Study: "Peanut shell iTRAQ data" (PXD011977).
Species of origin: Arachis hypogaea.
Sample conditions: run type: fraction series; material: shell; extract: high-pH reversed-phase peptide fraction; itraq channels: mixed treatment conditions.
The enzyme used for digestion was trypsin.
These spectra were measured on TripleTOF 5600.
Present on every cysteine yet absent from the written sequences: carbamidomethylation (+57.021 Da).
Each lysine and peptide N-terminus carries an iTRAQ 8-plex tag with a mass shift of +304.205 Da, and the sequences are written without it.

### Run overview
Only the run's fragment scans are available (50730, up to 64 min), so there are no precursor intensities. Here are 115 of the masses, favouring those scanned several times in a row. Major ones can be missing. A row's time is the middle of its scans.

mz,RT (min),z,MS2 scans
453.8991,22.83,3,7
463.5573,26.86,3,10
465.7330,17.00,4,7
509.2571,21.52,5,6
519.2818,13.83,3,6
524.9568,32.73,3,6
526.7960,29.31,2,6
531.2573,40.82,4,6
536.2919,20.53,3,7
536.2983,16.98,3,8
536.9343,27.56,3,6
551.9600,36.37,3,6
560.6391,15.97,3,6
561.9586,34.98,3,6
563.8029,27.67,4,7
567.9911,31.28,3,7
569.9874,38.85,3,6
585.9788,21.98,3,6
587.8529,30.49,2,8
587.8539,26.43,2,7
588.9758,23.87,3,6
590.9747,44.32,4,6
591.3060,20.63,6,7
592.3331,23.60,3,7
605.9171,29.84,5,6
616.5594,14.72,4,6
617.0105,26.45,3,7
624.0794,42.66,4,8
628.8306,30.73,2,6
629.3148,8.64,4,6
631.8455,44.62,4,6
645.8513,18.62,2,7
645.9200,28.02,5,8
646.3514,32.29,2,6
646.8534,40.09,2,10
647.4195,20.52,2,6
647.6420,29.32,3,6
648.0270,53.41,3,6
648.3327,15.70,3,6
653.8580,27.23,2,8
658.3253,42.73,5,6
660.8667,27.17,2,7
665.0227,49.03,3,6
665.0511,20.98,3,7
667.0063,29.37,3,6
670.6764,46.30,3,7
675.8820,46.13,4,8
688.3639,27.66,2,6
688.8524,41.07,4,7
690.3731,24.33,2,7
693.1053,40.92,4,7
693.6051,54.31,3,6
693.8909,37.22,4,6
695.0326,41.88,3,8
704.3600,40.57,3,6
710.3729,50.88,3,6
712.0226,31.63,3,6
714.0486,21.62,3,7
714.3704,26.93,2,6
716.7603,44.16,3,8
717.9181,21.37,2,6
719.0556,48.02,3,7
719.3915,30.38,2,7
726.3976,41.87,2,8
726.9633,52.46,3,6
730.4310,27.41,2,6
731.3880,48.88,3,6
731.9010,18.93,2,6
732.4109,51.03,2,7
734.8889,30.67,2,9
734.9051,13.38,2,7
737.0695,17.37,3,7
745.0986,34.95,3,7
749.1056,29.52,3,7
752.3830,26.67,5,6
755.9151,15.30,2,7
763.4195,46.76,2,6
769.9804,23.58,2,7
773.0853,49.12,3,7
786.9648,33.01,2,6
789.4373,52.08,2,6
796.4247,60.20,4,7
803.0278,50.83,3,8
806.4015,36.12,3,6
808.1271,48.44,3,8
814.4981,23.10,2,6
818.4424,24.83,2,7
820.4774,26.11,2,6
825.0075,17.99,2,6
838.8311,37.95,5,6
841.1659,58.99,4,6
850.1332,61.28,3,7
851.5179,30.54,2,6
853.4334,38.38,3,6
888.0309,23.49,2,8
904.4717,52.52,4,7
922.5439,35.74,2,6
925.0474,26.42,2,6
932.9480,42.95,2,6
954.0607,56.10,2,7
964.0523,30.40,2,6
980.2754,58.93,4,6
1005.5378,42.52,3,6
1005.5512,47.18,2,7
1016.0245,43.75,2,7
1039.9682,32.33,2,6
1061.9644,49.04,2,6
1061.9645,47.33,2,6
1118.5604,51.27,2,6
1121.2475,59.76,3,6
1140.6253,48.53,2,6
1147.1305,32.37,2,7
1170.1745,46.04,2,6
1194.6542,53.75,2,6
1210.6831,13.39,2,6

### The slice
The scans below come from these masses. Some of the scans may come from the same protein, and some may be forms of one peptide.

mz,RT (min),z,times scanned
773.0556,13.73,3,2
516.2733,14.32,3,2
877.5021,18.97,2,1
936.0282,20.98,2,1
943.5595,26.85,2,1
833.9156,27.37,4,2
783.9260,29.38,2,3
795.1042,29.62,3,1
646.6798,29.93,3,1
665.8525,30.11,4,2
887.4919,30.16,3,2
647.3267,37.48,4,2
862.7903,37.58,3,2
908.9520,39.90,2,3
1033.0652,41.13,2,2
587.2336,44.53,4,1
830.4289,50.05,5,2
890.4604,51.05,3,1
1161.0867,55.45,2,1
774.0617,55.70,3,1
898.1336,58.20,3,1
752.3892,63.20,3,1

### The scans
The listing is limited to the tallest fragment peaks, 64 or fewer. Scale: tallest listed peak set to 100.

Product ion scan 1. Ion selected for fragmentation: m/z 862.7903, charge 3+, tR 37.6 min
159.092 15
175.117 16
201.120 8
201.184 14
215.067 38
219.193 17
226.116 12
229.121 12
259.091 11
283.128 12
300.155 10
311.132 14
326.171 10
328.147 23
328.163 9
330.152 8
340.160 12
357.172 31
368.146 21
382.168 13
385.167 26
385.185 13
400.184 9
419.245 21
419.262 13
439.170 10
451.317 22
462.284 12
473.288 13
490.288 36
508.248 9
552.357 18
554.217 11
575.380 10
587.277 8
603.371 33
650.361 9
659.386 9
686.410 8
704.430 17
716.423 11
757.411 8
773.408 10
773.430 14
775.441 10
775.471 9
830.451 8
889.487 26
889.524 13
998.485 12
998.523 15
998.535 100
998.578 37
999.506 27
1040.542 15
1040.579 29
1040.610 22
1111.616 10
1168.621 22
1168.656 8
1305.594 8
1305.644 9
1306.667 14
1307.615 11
Peptide call: NAITANWDDIGIPQNSVVQAR
Est. probability: 0.99
Assignments:
* 175.117 = y1
* 473.288 = y4
* 659.386 = y6
* 773.430 = y7
* 998.535 = y9
* 1111.616 = y10
* 1168.656 = y11
* 419.262 = b1
* 490.288 = b2
* 603.371 = b3
* 704.430 = b4
* 775.471 = b5
* 889.487 = b6
* 1305.644 = b9
* 1040.542 = y19-NH3(2+)
* 686.410 = b4-H2O
* 575.380 = a3
* 340.160 = internal-PQN
* 159.092 = imm W

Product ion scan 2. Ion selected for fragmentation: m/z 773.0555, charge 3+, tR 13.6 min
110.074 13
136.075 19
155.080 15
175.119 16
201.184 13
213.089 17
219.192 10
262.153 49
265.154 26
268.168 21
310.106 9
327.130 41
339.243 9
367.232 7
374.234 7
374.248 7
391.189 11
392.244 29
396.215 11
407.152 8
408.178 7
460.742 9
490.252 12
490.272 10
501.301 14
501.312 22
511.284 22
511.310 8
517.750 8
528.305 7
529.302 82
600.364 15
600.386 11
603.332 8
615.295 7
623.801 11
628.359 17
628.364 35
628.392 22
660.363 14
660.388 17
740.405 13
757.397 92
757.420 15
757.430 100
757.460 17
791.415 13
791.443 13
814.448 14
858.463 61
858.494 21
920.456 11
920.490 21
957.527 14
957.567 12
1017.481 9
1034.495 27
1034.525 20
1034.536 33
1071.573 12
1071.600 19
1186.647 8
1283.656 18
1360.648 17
Peptide call: SHVYENPDNVTPGIVESR
Est. probability: 0.99
Assignments:
* 175.119 = y1
* 262.153 = y2
* 391.189 = y3
* 660.363 = y6
* 757.420 = y7
* 858.463 = y8
* 957.527 = y9
* 1071.573 = y10
* 1283.656 = y12
* 392.244 = b1
* 529.302 = b2
* 265.154 = b2(2+)
* 628.364 = b3
* 791.443 = b4
* 396.215 = b4(2+)
* 920.490 = b5
* 460.742 = b5(2+)
* 1034.525 = b6
* 623.801 = b8(2+)
* 1360.648 = b9
* 740.405 = y7-NH3
* 511.284 = b2-H2O
* 1017.481 = b6-NH3
* 615.295 = b8-NH3(2+)
* 501.312 = a2
* 600.386 = a3
* 155.080 = internal-PG
* 327.130 = internal-NPD
* 367.232 = internal-PGIV
* 407.152 = internal-YEN
* 110.074 = imm H
* 136.075 = imm Y

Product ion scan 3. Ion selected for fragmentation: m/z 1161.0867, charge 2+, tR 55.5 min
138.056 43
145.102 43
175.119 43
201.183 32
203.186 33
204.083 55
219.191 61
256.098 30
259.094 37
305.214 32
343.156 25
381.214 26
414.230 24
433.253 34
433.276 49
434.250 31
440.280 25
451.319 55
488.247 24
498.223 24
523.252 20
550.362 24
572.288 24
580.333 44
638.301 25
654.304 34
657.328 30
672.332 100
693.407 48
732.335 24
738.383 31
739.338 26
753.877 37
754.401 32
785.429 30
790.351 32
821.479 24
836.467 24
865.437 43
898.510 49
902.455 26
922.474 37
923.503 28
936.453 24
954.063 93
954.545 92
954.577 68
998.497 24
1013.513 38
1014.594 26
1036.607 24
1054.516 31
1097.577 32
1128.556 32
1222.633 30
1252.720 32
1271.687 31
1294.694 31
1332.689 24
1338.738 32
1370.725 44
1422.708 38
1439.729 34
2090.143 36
Peptide call: QFIQELEDDILPAEAER at M+1
Est. probability: 0.99
Assignments:
* 175.119 = y1
* 672.332 = y6
* 785.429 = y7
* 898.510 = y8
* 1013.513 = y9
* 1128.556 = y10
* 433.276 = b1
* 580.333 = b2
* 821.479 = b4
* 1422.708 = b9
* 305.214 = intact tag

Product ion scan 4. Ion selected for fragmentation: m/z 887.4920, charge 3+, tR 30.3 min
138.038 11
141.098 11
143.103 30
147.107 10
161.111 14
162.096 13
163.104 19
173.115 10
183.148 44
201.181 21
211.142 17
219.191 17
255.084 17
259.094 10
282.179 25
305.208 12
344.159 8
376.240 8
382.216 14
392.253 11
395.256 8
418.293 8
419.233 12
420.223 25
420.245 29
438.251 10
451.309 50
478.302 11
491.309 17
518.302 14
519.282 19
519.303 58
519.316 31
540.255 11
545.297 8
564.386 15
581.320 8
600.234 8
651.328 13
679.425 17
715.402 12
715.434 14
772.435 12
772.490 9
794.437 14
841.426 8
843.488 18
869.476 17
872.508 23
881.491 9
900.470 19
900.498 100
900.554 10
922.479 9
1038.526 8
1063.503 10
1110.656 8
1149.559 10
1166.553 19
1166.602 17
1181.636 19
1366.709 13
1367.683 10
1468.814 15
Peptide call: DVPVGQPIAITVEDQDDIK
Est. probability: 0.99
Assignments:
* 451.309 = y1
* 679.425 = y3
* 519.282 = y6(2+)
* 1166.602 = y7
* 1366.709 = y9
* 420.245 = b1
* 519.303 = b2
* 715.434 = b4
* 772.435 = b5
* 900.498 = b6
* 1110.656 = b8
* 1149.559 = y7-NH3
* 392.253 = a1
* 491.309 = a2
* 881.491 = precursor-H2O(3+)

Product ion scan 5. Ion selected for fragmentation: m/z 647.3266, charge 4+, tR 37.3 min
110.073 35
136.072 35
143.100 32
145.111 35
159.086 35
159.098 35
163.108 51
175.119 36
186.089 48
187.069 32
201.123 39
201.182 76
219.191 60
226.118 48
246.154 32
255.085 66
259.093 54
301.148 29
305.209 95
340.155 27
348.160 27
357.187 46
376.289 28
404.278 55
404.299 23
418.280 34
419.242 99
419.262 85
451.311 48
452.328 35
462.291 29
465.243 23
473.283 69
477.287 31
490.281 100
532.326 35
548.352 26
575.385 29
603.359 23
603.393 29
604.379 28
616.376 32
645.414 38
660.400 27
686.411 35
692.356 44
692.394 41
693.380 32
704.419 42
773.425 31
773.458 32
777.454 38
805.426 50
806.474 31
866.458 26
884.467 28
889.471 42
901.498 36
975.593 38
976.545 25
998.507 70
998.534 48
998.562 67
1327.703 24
Same neutral mass as scan 1, in a different charge state and at about the same time. The peaks in common include that scan's b1, b4, y1, y4, y7 and y9.
Peptide call: NAITANWDDIGIPQNSVVQAR
Est. probability: 0.90
Assignments:
* 175.119 = y1
* 246.154 = y2
* 473.283 = y4
* 773.425 = y7
* 901.498 = y8
* 998.534 = y9
* 419.262 = b1
* 704.419 = b4
* 357.187 = y3-NH3
* 884.467 = y8-NH3
* 686.411 = b4-H2O
* 462.291 = a2
* 575.385 = a3
* 301.148 = internal-NSV

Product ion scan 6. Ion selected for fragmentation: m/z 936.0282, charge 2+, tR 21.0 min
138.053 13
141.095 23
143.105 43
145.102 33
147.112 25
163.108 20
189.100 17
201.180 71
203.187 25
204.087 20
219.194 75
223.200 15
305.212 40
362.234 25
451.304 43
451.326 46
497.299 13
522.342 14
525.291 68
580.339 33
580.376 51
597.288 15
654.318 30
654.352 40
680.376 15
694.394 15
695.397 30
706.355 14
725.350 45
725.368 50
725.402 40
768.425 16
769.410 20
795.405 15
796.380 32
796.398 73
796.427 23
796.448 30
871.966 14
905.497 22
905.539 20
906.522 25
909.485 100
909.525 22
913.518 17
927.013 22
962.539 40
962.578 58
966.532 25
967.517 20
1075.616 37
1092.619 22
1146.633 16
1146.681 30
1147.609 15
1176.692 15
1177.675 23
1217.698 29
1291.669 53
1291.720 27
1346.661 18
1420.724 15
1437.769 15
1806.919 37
Peptide call: GYEAALGPIDEK
Est. probability: 0.99
Assignments:
* 451.326 = y1
* 695.397 = y3
* 905.539 = y5
* 962.539 = y6
* 1075.616 = y7
* 1146.681 = y8
* 1217.698 = y9
* 362.234 = b1
* 525.291 = b2
* 654.352 = b3
* 725.368 = b4
* 796.427 = b5
* 909.485 = b6
* 966.532 = b7
* 1291.669 = b10
* 1420.724 = b11
* 497.299 = a2
* 768.425 = a5
* 927.013 = precursor-H2O(2+)
* 305.212 = intact tag

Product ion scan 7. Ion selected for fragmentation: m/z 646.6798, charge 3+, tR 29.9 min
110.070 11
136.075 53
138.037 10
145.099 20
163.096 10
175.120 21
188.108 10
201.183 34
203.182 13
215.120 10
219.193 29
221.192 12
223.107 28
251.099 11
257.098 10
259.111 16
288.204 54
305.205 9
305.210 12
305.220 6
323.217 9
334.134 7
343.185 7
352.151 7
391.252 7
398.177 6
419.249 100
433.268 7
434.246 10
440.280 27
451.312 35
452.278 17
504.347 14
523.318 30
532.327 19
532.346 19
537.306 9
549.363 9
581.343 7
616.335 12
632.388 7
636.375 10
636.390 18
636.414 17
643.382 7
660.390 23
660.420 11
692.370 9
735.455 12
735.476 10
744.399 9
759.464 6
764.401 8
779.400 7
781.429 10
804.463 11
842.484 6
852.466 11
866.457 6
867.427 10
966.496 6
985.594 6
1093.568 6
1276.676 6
Peptide call: FALVSYTAQSDK
Est. probability: 0.99
Assignments:
* 451.312 = y1
* 781.429 = y4
* 852.466 = y5
* 452.278 = b1
* 523.318 = b2
* 636.414 = b3
* 735.476 = b4
* 764.401 = y4-NH3
* 136.075 = imm Y
* 305.210 = intact tag

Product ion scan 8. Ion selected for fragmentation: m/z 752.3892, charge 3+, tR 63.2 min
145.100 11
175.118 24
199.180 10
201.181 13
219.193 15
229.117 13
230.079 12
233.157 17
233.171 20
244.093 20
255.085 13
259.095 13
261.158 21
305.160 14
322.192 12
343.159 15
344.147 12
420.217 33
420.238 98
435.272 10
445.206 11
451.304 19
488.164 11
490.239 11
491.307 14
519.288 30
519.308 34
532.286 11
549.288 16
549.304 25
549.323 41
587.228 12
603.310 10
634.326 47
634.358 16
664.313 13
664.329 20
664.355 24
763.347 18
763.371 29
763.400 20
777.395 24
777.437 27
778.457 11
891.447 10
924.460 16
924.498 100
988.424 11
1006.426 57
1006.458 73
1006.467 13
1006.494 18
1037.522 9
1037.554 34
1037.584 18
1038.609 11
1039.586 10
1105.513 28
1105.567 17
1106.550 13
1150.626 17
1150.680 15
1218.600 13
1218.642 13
Peptide call: DVN(deam)EQDVLLFIDNIFR
Est. probability: 0.99
Assignments:
* 175.118 = y1
* 322.192 = y2
* 435.272 = y3
* 549.323 = y4
* 664.329 = y5
* 777.437 = y6
* 924.498 = y7
* 1037.584 = y8
* 519.288 = y8(2+)
* 1150.680 = y9
* 420.238 = b1
* 519.308 = b2
* 634.326 = b3
* 763.371 = b4
* 891.447 = b5
* 1006.467 = b6
* 1105.513 = b7
* 1218.600 = b8
* 305.160 = y2-NH3
* 532.286 = y4-NH3
* 491.307 = a2
* 229.117 = internal-ID
* 230.079 = internal-DN
* 244.093 = internal-QD
* 261.158 = internal-LF
* 343.159 = internal-QDV
* 344.147 = internal-VN(deam)E
* 488.164 = internal-N(deam)EQD

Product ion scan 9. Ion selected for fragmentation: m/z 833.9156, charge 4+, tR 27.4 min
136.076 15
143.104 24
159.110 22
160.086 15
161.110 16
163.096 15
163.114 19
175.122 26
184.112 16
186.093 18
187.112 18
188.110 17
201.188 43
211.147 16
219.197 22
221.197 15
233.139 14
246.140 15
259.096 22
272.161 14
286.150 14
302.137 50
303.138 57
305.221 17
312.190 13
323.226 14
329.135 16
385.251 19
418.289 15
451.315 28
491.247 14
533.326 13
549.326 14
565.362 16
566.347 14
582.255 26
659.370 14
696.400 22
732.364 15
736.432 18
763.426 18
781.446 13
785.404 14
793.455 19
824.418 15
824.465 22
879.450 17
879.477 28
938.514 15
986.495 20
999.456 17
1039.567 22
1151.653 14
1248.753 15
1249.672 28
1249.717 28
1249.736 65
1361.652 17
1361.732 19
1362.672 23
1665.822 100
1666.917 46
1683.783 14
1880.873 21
Peptide call: DDDGHGTHTLTTAGGSAVQGASLFGLASGTAR
Est. probability: 0.60
Assignments:
* 175.122 = y1
* 491.247 = y5
* 879.477 = y9
* 1683.783 = b14
* 1880.873 = b17-H2O

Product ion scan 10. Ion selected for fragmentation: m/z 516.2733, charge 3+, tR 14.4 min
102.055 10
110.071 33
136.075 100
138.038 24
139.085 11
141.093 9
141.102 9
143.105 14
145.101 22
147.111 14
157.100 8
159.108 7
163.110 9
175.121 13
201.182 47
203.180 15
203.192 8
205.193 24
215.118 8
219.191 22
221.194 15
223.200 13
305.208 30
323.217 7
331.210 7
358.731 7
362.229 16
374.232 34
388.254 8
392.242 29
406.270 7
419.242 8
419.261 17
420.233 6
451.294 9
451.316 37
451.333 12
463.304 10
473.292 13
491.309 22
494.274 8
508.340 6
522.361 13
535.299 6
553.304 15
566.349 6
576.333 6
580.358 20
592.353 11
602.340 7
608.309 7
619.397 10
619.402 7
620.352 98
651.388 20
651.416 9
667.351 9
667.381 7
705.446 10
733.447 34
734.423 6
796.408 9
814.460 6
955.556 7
Peptide call: GGYEDINYVGR
Est. probability: 0.99
Assignments:
* 175.121 = y1
* 331.210 = y3
* 494.274 = y4
* 608.309 = y5
* 362.229 = b1
* 419.261 = b2
* 215.118 = y2-NH3
* 102.055 = imm E
* 136.075 = imm Y

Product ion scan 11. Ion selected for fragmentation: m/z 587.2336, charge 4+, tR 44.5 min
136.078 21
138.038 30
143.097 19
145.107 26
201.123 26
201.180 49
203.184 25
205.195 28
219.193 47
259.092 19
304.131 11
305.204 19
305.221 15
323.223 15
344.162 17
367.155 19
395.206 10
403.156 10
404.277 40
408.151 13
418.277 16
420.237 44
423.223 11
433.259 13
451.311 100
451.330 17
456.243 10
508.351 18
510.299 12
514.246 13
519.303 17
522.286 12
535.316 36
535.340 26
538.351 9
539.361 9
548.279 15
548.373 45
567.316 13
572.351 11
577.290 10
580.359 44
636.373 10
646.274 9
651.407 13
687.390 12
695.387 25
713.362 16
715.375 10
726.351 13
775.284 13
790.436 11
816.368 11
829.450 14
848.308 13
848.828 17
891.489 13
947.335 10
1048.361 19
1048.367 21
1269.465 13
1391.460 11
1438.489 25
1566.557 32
Peptide call: unassigned

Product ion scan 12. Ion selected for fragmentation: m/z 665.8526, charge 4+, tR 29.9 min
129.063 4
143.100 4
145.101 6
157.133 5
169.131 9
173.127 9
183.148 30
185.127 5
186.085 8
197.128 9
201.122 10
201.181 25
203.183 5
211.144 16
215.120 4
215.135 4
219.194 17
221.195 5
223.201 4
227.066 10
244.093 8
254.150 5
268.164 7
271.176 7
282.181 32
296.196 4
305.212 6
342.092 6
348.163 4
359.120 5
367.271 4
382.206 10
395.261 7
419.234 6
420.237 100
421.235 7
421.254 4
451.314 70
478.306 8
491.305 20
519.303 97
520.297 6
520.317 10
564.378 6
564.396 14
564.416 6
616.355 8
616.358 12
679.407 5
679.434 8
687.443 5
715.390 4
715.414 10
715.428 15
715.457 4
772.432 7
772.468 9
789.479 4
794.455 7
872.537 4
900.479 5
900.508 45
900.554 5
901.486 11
Same neutral mass as scan 4, at another charge and at about the same time. The peaks in common include scan 4's b1, b2, b4, b6, y1 and y3.
Peptide call: DVPVGQPIAITVEDQDDIK
Est. probability: 0.99
Assignments:
* 451.314 = y1
* 564.396 = y2
* 679.434 = y3
* 794.455 = y4
* 420.237 = b1
* 519.303 = b2
* 616.358 = b3
* 715.428 = b4
* 900.508 = b6
* 491.305 = a2
* 157.133 = internal-IA-CO
* 169.131 = internal-VP-CO
* 173.127 = internal-TV-CO
* 183.148 = internal-PI-CO
* 185.127 = internal-IA
* 186.085 = internal-GQ
* 197.128 = internal-VP
* 201.122 = internal-TV
* 211.144 = internal-PI
* 244.093 = internal-DQ
* 254.150 = internal-PVG
* 282.181 = internal-PIA
* 296.196 = internal-VPV
* 359.120 = internal-DQD
* 382.206 = internal-PVGQ
* 395.261 = internal-PIAI
* 305.212 = intact tag

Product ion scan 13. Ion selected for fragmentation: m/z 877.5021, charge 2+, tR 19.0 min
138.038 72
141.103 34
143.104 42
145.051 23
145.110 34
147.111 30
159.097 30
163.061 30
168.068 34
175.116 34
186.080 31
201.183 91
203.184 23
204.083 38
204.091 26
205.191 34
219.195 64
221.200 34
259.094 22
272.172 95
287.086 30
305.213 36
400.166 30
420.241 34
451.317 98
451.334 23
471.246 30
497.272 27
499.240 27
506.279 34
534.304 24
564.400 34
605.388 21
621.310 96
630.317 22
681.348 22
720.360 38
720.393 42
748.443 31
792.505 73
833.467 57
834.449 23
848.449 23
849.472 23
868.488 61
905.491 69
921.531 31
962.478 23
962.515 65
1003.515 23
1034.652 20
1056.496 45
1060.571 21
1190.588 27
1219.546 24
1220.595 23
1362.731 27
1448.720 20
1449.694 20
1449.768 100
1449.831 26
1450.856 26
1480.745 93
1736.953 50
Peptide call: SNDVIEPMIK
Est. probability: 0.99
Assignments:
* 451.317 = y1
* 564.400 = y2
* 792.505 = y4
* 921.531 = y5
* 506.279 = b2
* 621.310 = b3
* 720.393 = b4
* 833.467 = b5
* 962.515 = b6
* 1190.588 = b8
* 868.488 = precursor-H2O(2+)
* 305.213 = intact tag

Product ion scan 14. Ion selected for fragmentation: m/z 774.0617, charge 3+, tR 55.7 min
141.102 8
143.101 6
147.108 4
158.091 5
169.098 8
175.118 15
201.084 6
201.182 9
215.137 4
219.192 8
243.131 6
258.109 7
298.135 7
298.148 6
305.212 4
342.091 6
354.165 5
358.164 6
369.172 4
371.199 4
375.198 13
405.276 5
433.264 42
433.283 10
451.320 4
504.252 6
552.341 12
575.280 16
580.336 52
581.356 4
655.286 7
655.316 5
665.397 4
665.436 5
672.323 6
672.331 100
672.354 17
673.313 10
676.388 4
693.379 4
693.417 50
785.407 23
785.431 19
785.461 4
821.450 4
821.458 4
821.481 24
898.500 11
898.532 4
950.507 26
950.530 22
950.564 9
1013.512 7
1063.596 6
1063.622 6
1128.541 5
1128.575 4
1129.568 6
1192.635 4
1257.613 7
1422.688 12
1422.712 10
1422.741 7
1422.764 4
Peptide call: QFIQELEDDILPAEAER
Est. probability: 0.99
Assignments:
* 175.118 = y1
* 375.198 = y3
* 575.280 = y5
* 672.331 = y6
* 785.407 = y7
* 898.500 = y8
* 1013.512 = y9
* 1128.541 = y10
* 1257.613 = y11
* 433.264 = b1
* 580.336 = b2
* 693.417 = b3
* 821.481 = b4
* 950.530 = b5
* 1063.596 = b6
* 1192.635 = b7
* 1422.712 = b9
* 158.091 = y1-NH3
* 358.164 = y3-NH3
* 655.316 = y6-NH3
* 676.388 = b3-NH3
* 405.276 = a1
* 552.341 = a2
* 665.436 = a3
* 141.102 = internal-PA-CO
* 169.098 = internal-PA
* 201.084 = internal-AE
* 215.137 = internal-EL-CO
* 243.131 = internal-EL
* 258.109 = internal-QE
* 369.172 = internal-PAEA
* 305.212 = intact tag

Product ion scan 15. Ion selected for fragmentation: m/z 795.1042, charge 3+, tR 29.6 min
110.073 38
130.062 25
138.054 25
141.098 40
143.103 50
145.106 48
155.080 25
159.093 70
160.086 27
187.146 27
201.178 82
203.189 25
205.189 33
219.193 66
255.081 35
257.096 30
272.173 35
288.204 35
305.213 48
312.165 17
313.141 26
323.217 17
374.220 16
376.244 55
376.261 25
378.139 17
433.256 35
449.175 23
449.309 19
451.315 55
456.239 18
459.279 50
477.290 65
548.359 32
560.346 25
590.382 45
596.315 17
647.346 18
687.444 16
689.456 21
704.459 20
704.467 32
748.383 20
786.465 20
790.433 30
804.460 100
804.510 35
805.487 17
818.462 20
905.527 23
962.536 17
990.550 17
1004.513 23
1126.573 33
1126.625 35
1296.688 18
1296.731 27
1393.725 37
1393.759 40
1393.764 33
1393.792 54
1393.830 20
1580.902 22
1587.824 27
Peptide call: ATIVDWPGLGYSDRPK
Est. probability: 0.99
Assignments:
* 451.315 = y1
* 548.359 = y2
* 704.467 = y3
* 1126.625 = y7
* 1296.731 = y9
* 1393.764 = y10
* 790.433 = y11(2+)
* 376.244 = b1
* 477.290 = b2
* 590.382 = b3
* 689.456 = b4
* 804.460 = b5
* 990.550 = b6
* 687.444 = y3-NH3
* 459.279 = b2-H2O
* 786.465 = b5-H2O
* 449.309 = a2
* 159.093 = imm W
* 305.213 = intact tag

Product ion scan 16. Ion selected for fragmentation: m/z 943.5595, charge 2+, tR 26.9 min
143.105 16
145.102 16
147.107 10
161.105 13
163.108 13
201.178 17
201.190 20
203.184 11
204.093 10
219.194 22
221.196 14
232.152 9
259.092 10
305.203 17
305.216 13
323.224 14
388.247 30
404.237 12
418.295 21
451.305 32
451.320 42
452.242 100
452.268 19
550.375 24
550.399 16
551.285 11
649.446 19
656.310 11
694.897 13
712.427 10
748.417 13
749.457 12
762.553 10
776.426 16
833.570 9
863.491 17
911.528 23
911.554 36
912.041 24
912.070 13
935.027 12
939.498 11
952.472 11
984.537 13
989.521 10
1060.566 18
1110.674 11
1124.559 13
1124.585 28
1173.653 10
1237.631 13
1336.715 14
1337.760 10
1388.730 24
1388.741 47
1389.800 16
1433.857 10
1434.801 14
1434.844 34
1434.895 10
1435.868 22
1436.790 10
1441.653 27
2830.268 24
Peptide call: M(ox)PNIYNALVVK
Est. probability: 0.99
Assignments:
* 451.320 = y1
* 550.375 = y2
* 649.446 = y3
* 762.553 = y4
* 833.570 = y5
* 1110.674 = y7
* 1434.844 = y10
* 452.242 = b1
* 776.426 = b4
* 939.498 = b5
* 1124.559 = b7
* 1237.631 = b8
* 1336.715 = b9
* 712.427 = b4-CH4SO
* 1060.566 = b7-CH4SO
* 1173.653 = b8-CH4SO
* 911.554 = precursor-CH4SO(2+)
* 935.027 = precursor-NH3(2+)

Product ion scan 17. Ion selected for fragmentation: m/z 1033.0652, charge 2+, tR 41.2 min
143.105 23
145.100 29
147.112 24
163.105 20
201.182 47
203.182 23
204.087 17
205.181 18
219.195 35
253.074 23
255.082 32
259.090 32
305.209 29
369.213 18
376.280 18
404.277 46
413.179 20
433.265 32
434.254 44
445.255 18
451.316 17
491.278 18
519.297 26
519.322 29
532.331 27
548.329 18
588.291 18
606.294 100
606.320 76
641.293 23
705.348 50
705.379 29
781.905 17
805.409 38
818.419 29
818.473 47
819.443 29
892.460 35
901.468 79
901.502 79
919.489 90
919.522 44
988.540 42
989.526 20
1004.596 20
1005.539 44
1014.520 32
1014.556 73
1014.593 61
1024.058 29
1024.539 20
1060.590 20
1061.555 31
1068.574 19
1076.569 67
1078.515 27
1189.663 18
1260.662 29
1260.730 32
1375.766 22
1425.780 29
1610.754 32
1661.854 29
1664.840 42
Peptide call: VDGNDALAIYNAVQAAR
Est. probability: 0.90
Assignments:
* 445.255 = y4
* 892.460 = y8
* 1005.539 = y9
* 1076.569 = y10
* 1189.663 = y11
* 1260.730 = y12
* 1661.854 = y16
* 404.277 = b1
* 805.409 = b5
* 989.526 = b7
* 988.540 = y9-NH3
* 376.280 = a1
* 548.329 = a3
* 1024.058 = precursor-H2O(2+)
* 1024.539 = precursor-NH3(2+)

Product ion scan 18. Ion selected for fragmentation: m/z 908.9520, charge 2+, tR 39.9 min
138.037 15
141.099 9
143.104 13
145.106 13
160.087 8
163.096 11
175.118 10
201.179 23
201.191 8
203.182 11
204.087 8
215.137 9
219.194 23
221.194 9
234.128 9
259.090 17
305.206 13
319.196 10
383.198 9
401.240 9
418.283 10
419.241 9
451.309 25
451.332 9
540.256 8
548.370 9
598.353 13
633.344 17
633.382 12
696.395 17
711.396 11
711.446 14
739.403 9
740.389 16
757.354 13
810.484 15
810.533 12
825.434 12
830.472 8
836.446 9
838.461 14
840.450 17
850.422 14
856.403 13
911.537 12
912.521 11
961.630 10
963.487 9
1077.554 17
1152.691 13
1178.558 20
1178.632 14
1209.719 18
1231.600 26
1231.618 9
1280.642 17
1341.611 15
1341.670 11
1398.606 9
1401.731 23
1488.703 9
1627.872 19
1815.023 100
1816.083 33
Peptide call: none found

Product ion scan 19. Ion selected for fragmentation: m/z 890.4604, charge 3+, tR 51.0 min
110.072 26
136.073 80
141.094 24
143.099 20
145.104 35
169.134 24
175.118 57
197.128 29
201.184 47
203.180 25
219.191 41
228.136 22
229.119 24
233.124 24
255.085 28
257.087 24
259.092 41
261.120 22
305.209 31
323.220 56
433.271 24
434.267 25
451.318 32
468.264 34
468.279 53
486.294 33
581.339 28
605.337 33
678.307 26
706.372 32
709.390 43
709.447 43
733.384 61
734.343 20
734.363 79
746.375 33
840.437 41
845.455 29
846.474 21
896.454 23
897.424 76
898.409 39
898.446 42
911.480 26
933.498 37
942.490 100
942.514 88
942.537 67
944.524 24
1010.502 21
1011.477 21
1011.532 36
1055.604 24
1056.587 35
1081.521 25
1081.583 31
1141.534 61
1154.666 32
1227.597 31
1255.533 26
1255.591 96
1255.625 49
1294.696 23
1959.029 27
Peptide call: YLQMADDNPYVIPVMEPTLR
Est. probability: 0.99
Assignments:
* 175.118 = y1
* 486.294 = y4
* 746.375 = y6
* 845.455 = y7
* 942.514 = y8
* 1055.604 = y9
* 1154.666 = y10
* 468.279 = b1
* 911.480 = b5
* 1141.534 = b7
* 1255.591 = b8
* 1227.597 = a8
* 136.073 = imm Y

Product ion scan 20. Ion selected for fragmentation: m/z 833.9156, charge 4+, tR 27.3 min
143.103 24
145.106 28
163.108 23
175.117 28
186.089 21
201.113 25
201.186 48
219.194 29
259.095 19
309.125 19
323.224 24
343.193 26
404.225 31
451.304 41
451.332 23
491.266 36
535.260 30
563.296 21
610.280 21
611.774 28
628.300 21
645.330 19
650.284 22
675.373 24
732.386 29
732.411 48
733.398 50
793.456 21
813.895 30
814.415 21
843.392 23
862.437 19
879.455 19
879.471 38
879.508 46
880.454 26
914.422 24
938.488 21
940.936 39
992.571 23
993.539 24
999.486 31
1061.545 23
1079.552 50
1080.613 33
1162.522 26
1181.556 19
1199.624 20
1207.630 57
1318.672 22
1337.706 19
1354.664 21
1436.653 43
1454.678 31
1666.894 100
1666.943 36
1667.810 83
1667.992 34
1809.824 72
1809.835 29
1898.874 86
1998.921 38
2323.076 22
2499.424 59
Peptide call: DDDGHGTHTLTTAGGSAVQGASLFGLASGTAR
Est. probability: 0.90
Assignments:
* 175.117 = y1
* 404.225 = y4
* 491.266 = y5
* 675.373 = y7
* 732.411 = y8
* 879.471 = y9
* 992.571 = y10
* 1207.630 = y13
* 535.260 = b2
* 650.284 = b3
* 1454.678 = b11
* 813.895 = b13(2+)
* 914.422 = b16(2+)
* 1898.874 = b17
* 999.486 = b18(2+)
* 862.437 = y9-NH3
* 1318.672 = y14-NH3
* 880.454 = y20-H2O(2+)
* 611.774 = b9-H2O(2+)
* 1436.653 = b11-H2O
* 1809.835 = b16-H2O
* 940.936 = b17-H2O(2+)
* 2323.076 = b22-H2O
* 1162.522 = b22-NH3(2+)

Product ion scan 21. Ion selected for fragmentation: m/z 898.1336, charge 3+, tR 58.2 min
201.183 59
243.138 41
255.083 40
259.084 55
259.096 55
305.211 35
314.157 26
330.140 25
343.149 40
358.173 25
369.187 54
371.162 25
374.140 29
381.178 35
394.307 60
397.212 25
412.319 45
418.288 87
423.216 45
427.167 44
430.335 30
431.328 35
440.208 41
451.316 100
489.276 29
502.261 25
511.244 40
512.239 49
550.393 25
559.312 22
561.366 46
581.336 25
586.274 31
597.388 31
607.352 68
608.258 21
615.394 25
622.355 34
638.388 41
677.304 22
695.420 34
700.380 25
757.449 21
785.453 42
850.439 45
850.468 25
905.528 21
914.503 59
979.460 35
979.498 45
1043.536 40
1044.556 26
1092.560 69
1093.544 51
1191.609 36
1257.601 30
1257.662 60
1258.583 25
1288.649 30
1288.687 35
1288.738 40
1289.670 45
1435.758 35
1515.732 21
Peptide call: LYGFEEVDFPVLENEALFTR
Est. probability: 0.99
Assignments:
* 607.352 = y5
* 850.439 = y7
* 979.498 = y8
* 1092.560 = y9
* 1288.687 = y11
* 1435.758 = y12
* 638.388 = b3
* 785.453 = b4
* 914.503 = b5
* 1043.536 = b6
* 305.211 = intact tag

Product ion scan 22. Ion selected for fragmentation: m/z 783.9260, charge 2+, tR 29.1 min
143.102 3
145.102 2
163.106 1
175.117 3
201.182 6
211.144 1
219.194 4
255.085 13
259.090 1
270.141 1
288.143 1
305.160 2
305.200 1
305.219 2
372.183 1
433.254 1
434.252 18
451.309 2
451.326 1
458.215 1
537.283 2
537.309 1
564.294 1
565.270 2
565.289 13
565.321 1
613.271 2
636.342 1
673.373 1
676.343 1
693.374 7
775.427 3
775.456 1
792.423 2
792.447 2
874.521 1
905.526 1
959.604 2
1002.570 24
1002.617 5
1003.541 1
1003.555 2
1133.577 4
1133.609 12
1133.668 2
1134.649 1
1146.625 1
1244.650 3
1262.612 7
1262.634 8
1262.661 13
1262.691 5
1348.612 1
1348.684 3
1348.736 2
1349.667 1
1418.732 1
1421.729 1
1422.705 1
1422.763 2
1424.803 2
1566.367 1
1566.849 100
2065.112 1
Peptide call: EMPIVGGSGLFR
Est. probability: 0.70
Competing matches: EMPIVGGTGVFR (0.20)
More than one sequence is compatible with the scan.
Assignments for the first candidate:
* 175.117 = y1
* 636.342 = y6
* 693.374 = y7
* 792.447 = y8
* 905.526 = y9
* 1002.570 = y10
* 1133.609 = y11
* 434.252 = b1
* 565.289 = b2
* 775.427 = b4
* 305.160 = y2-NH3
* 676.343 = y7-NH3
* 537.309 = a2
* 1566.849 = precursor

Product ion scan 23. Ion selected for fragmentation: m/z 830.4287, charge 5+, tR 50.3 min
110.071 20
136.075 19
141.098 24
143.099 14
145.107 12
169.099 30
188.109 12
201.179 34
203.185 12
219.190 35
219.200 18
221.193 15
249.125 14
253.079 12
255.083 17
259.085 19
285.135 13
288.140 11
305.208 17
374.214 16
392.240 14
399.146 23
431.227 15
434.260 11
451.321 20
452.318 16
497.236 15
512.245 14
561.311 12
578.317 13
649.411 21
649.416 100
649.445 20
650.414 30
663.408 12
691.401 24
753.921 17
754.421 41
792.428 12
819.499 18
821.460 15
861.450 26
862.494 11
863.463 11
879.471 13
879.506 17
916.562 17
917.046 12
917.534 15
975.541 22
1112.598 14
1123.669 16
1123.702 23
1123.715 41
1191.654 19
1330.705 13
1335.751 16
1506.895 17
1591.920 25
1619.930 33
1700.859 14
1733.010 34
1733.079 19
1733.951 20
Peptide call: EGSITSIQAVYVPADDLTDPAPATTFAHLDATTVLSR
Est. probability: 0.90
Assignments:
* 975.541 = y9
* 1112.598 = y10
* 1330.705 = y12
* 434.260 = b1
* 578.317 = b3
* 691.401 = b4
* 792.428 = b5
* 879.471 = b6
* 1191.654 = b9
* 861.450 = b6-H2O
* 110.071 = imm H
* 136.075 = imm Y
Probable second peptide in the scan: SWLKPDGNILVLFEESGGDPTK, 4+, precursor 829.46. Ions: y1 451.321, y3 649.416, y5 821.460, b4 1123.702, b9 1619.930, b10 1733.010

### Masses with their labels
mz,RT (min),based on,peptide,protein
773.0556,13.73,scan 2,SHVYENPDNVTPGIVESR,AB hydrolase-1 domain-containing protein (A0A445AZS7)
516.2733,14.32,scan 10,GGYEDINYVGR,"2-oxoglutarate dehydrogenase, mitochondrial (A0A444XV77)"
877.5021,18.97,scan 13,SNDVIEPMIK,"Valine--tRNA ligase, mitochondrial (A0A445B1V1)"
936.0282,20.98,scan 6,GYEAALGPIDEK,Subtilisin-like protease SBT1.7 (A0A444YW37)
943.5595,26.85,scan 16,M(ox)PNIYNALVVK,"ATP synthase subunit beta, plastid (A0A445AGZ1)"
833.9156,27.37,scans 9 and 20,DDDGHGTHTLTTAGGSAVQGASLFGLASGTAR,Subtilisin-like protease SBT1.7 (A0A444YW37)
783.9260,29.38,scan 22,EMPIVGGSGLFR (uncertain),-
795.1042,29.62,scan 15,ATIVDWPGLGYSDRPK,AB hydrolase-1 domain-containing protein (A0A445AZS7)
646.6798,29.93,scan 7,FALVSYTAQSDK,"Valine--tRNA ligase, mitochondrial (A0A445B1V1)"
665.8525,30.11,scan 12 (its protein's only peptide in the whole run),DVPVGQPIAITVEDQDDIK,Acetyltransferase component of pyruvate dehydrogenase complex (A0A444XRV9) (rests on one peptide)
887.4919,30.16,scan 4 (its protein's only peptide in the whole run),DVPVGQPIAITVEDQDDIK,Acetyltransferase component of pyruvate dehydrogenase complex (A0A444XRV9) (rests on one peptide)
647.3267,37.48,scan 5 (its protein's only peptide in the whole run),NAITANWDDIGIPQNSVVQAR,Alpha-galactosidase (A0A444ZKY7) (rests on one peptide)
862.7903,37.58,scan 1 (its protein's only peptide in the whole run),NAITANWDDIGIPQNSVVQAR,Alpha-galactosidase (A0A444ZKY7) (rests on one peptide)
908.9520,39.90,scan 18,no label,-
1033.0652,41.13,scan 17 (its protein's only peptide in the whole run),VDGNDALAIYNAVQAAR,3-methyl-2-oxobutanoate dehydrogenase (2-methylpropanoyl-transferring) (A0A445B508) (rests on one peptide)
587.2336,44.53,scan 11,no label,-
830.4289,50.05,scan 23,EGSITSIQAVYVPADDLTDPAPATTFAHLDATTVLSR,"ATP synthase subunit beta, plastid (A0A445AGZ1)"
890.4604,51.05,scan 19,YLQMADDNPYVIPVMEPTLR,"2-oxoglutarate dehydrogenase, mitochondrial (A0A444XV77)"
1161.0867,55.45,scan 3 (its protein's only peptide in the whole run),QFIQELEDDILPAEAER at M+1,C2H2-type domain-containing protein (A0A444XZR6) (rests on one peptide)
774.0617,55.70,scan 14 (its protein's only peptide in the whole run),QFIQELEDDILPAEAER,C2H2-type domain-containing protein (A0A444XZR6) (rests on one peptide)
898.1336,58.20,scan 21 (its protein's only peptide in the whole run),LYGFEEVDFPVLENEALFTR,histidine--tRNA ligase (A0A445CRH2) (rests on one peptide)
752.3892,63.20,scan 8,DVN(deam)EQDVLLFIDNIFR,"ATP synthase subunit beta, plastid (A0A445AGZ1)"

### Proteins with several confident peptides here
- Scans 2 and 15: 2 peptides of AB hydrolase-1 domain-containing protein (Ahy_B01g056895, A0A445AZS7). These scans cover residues 120-135 and 248-265 of its 369 residues.
- Scans 6 and 20: 2 peptides of Subtilisin-like protease SBT1.7 (Ahy_B06g085930, A0A444YW37). These scans cover residues 191-202 and 210-241 of its 768 residues. Scan 9 may belong here too.
- Scans 7 and 13: 2 peptides of Valine--tRNA ligase, mitochondrial (Ahy_A10g047195, A0A445B1V1). These scans cover residues 452-461 and 710-721 of its 1047 residues.
- Scans 8, 16 and 23: 3 peptides of ATP synthase subunit beta, plastid (Ahy_B02g059665, A0A445AGZ1). These scans cover residues 34-44, 256-271 and 312-348 of its 617 residues.
- Scans 10 and 19: 2 peptides of 2-oxoglutarate dehydrogenase, mitochondrial (Ahy_B09g099598, A0A444XV77). These scans cover residues 787-806 and 979-989 of its 1024 residues.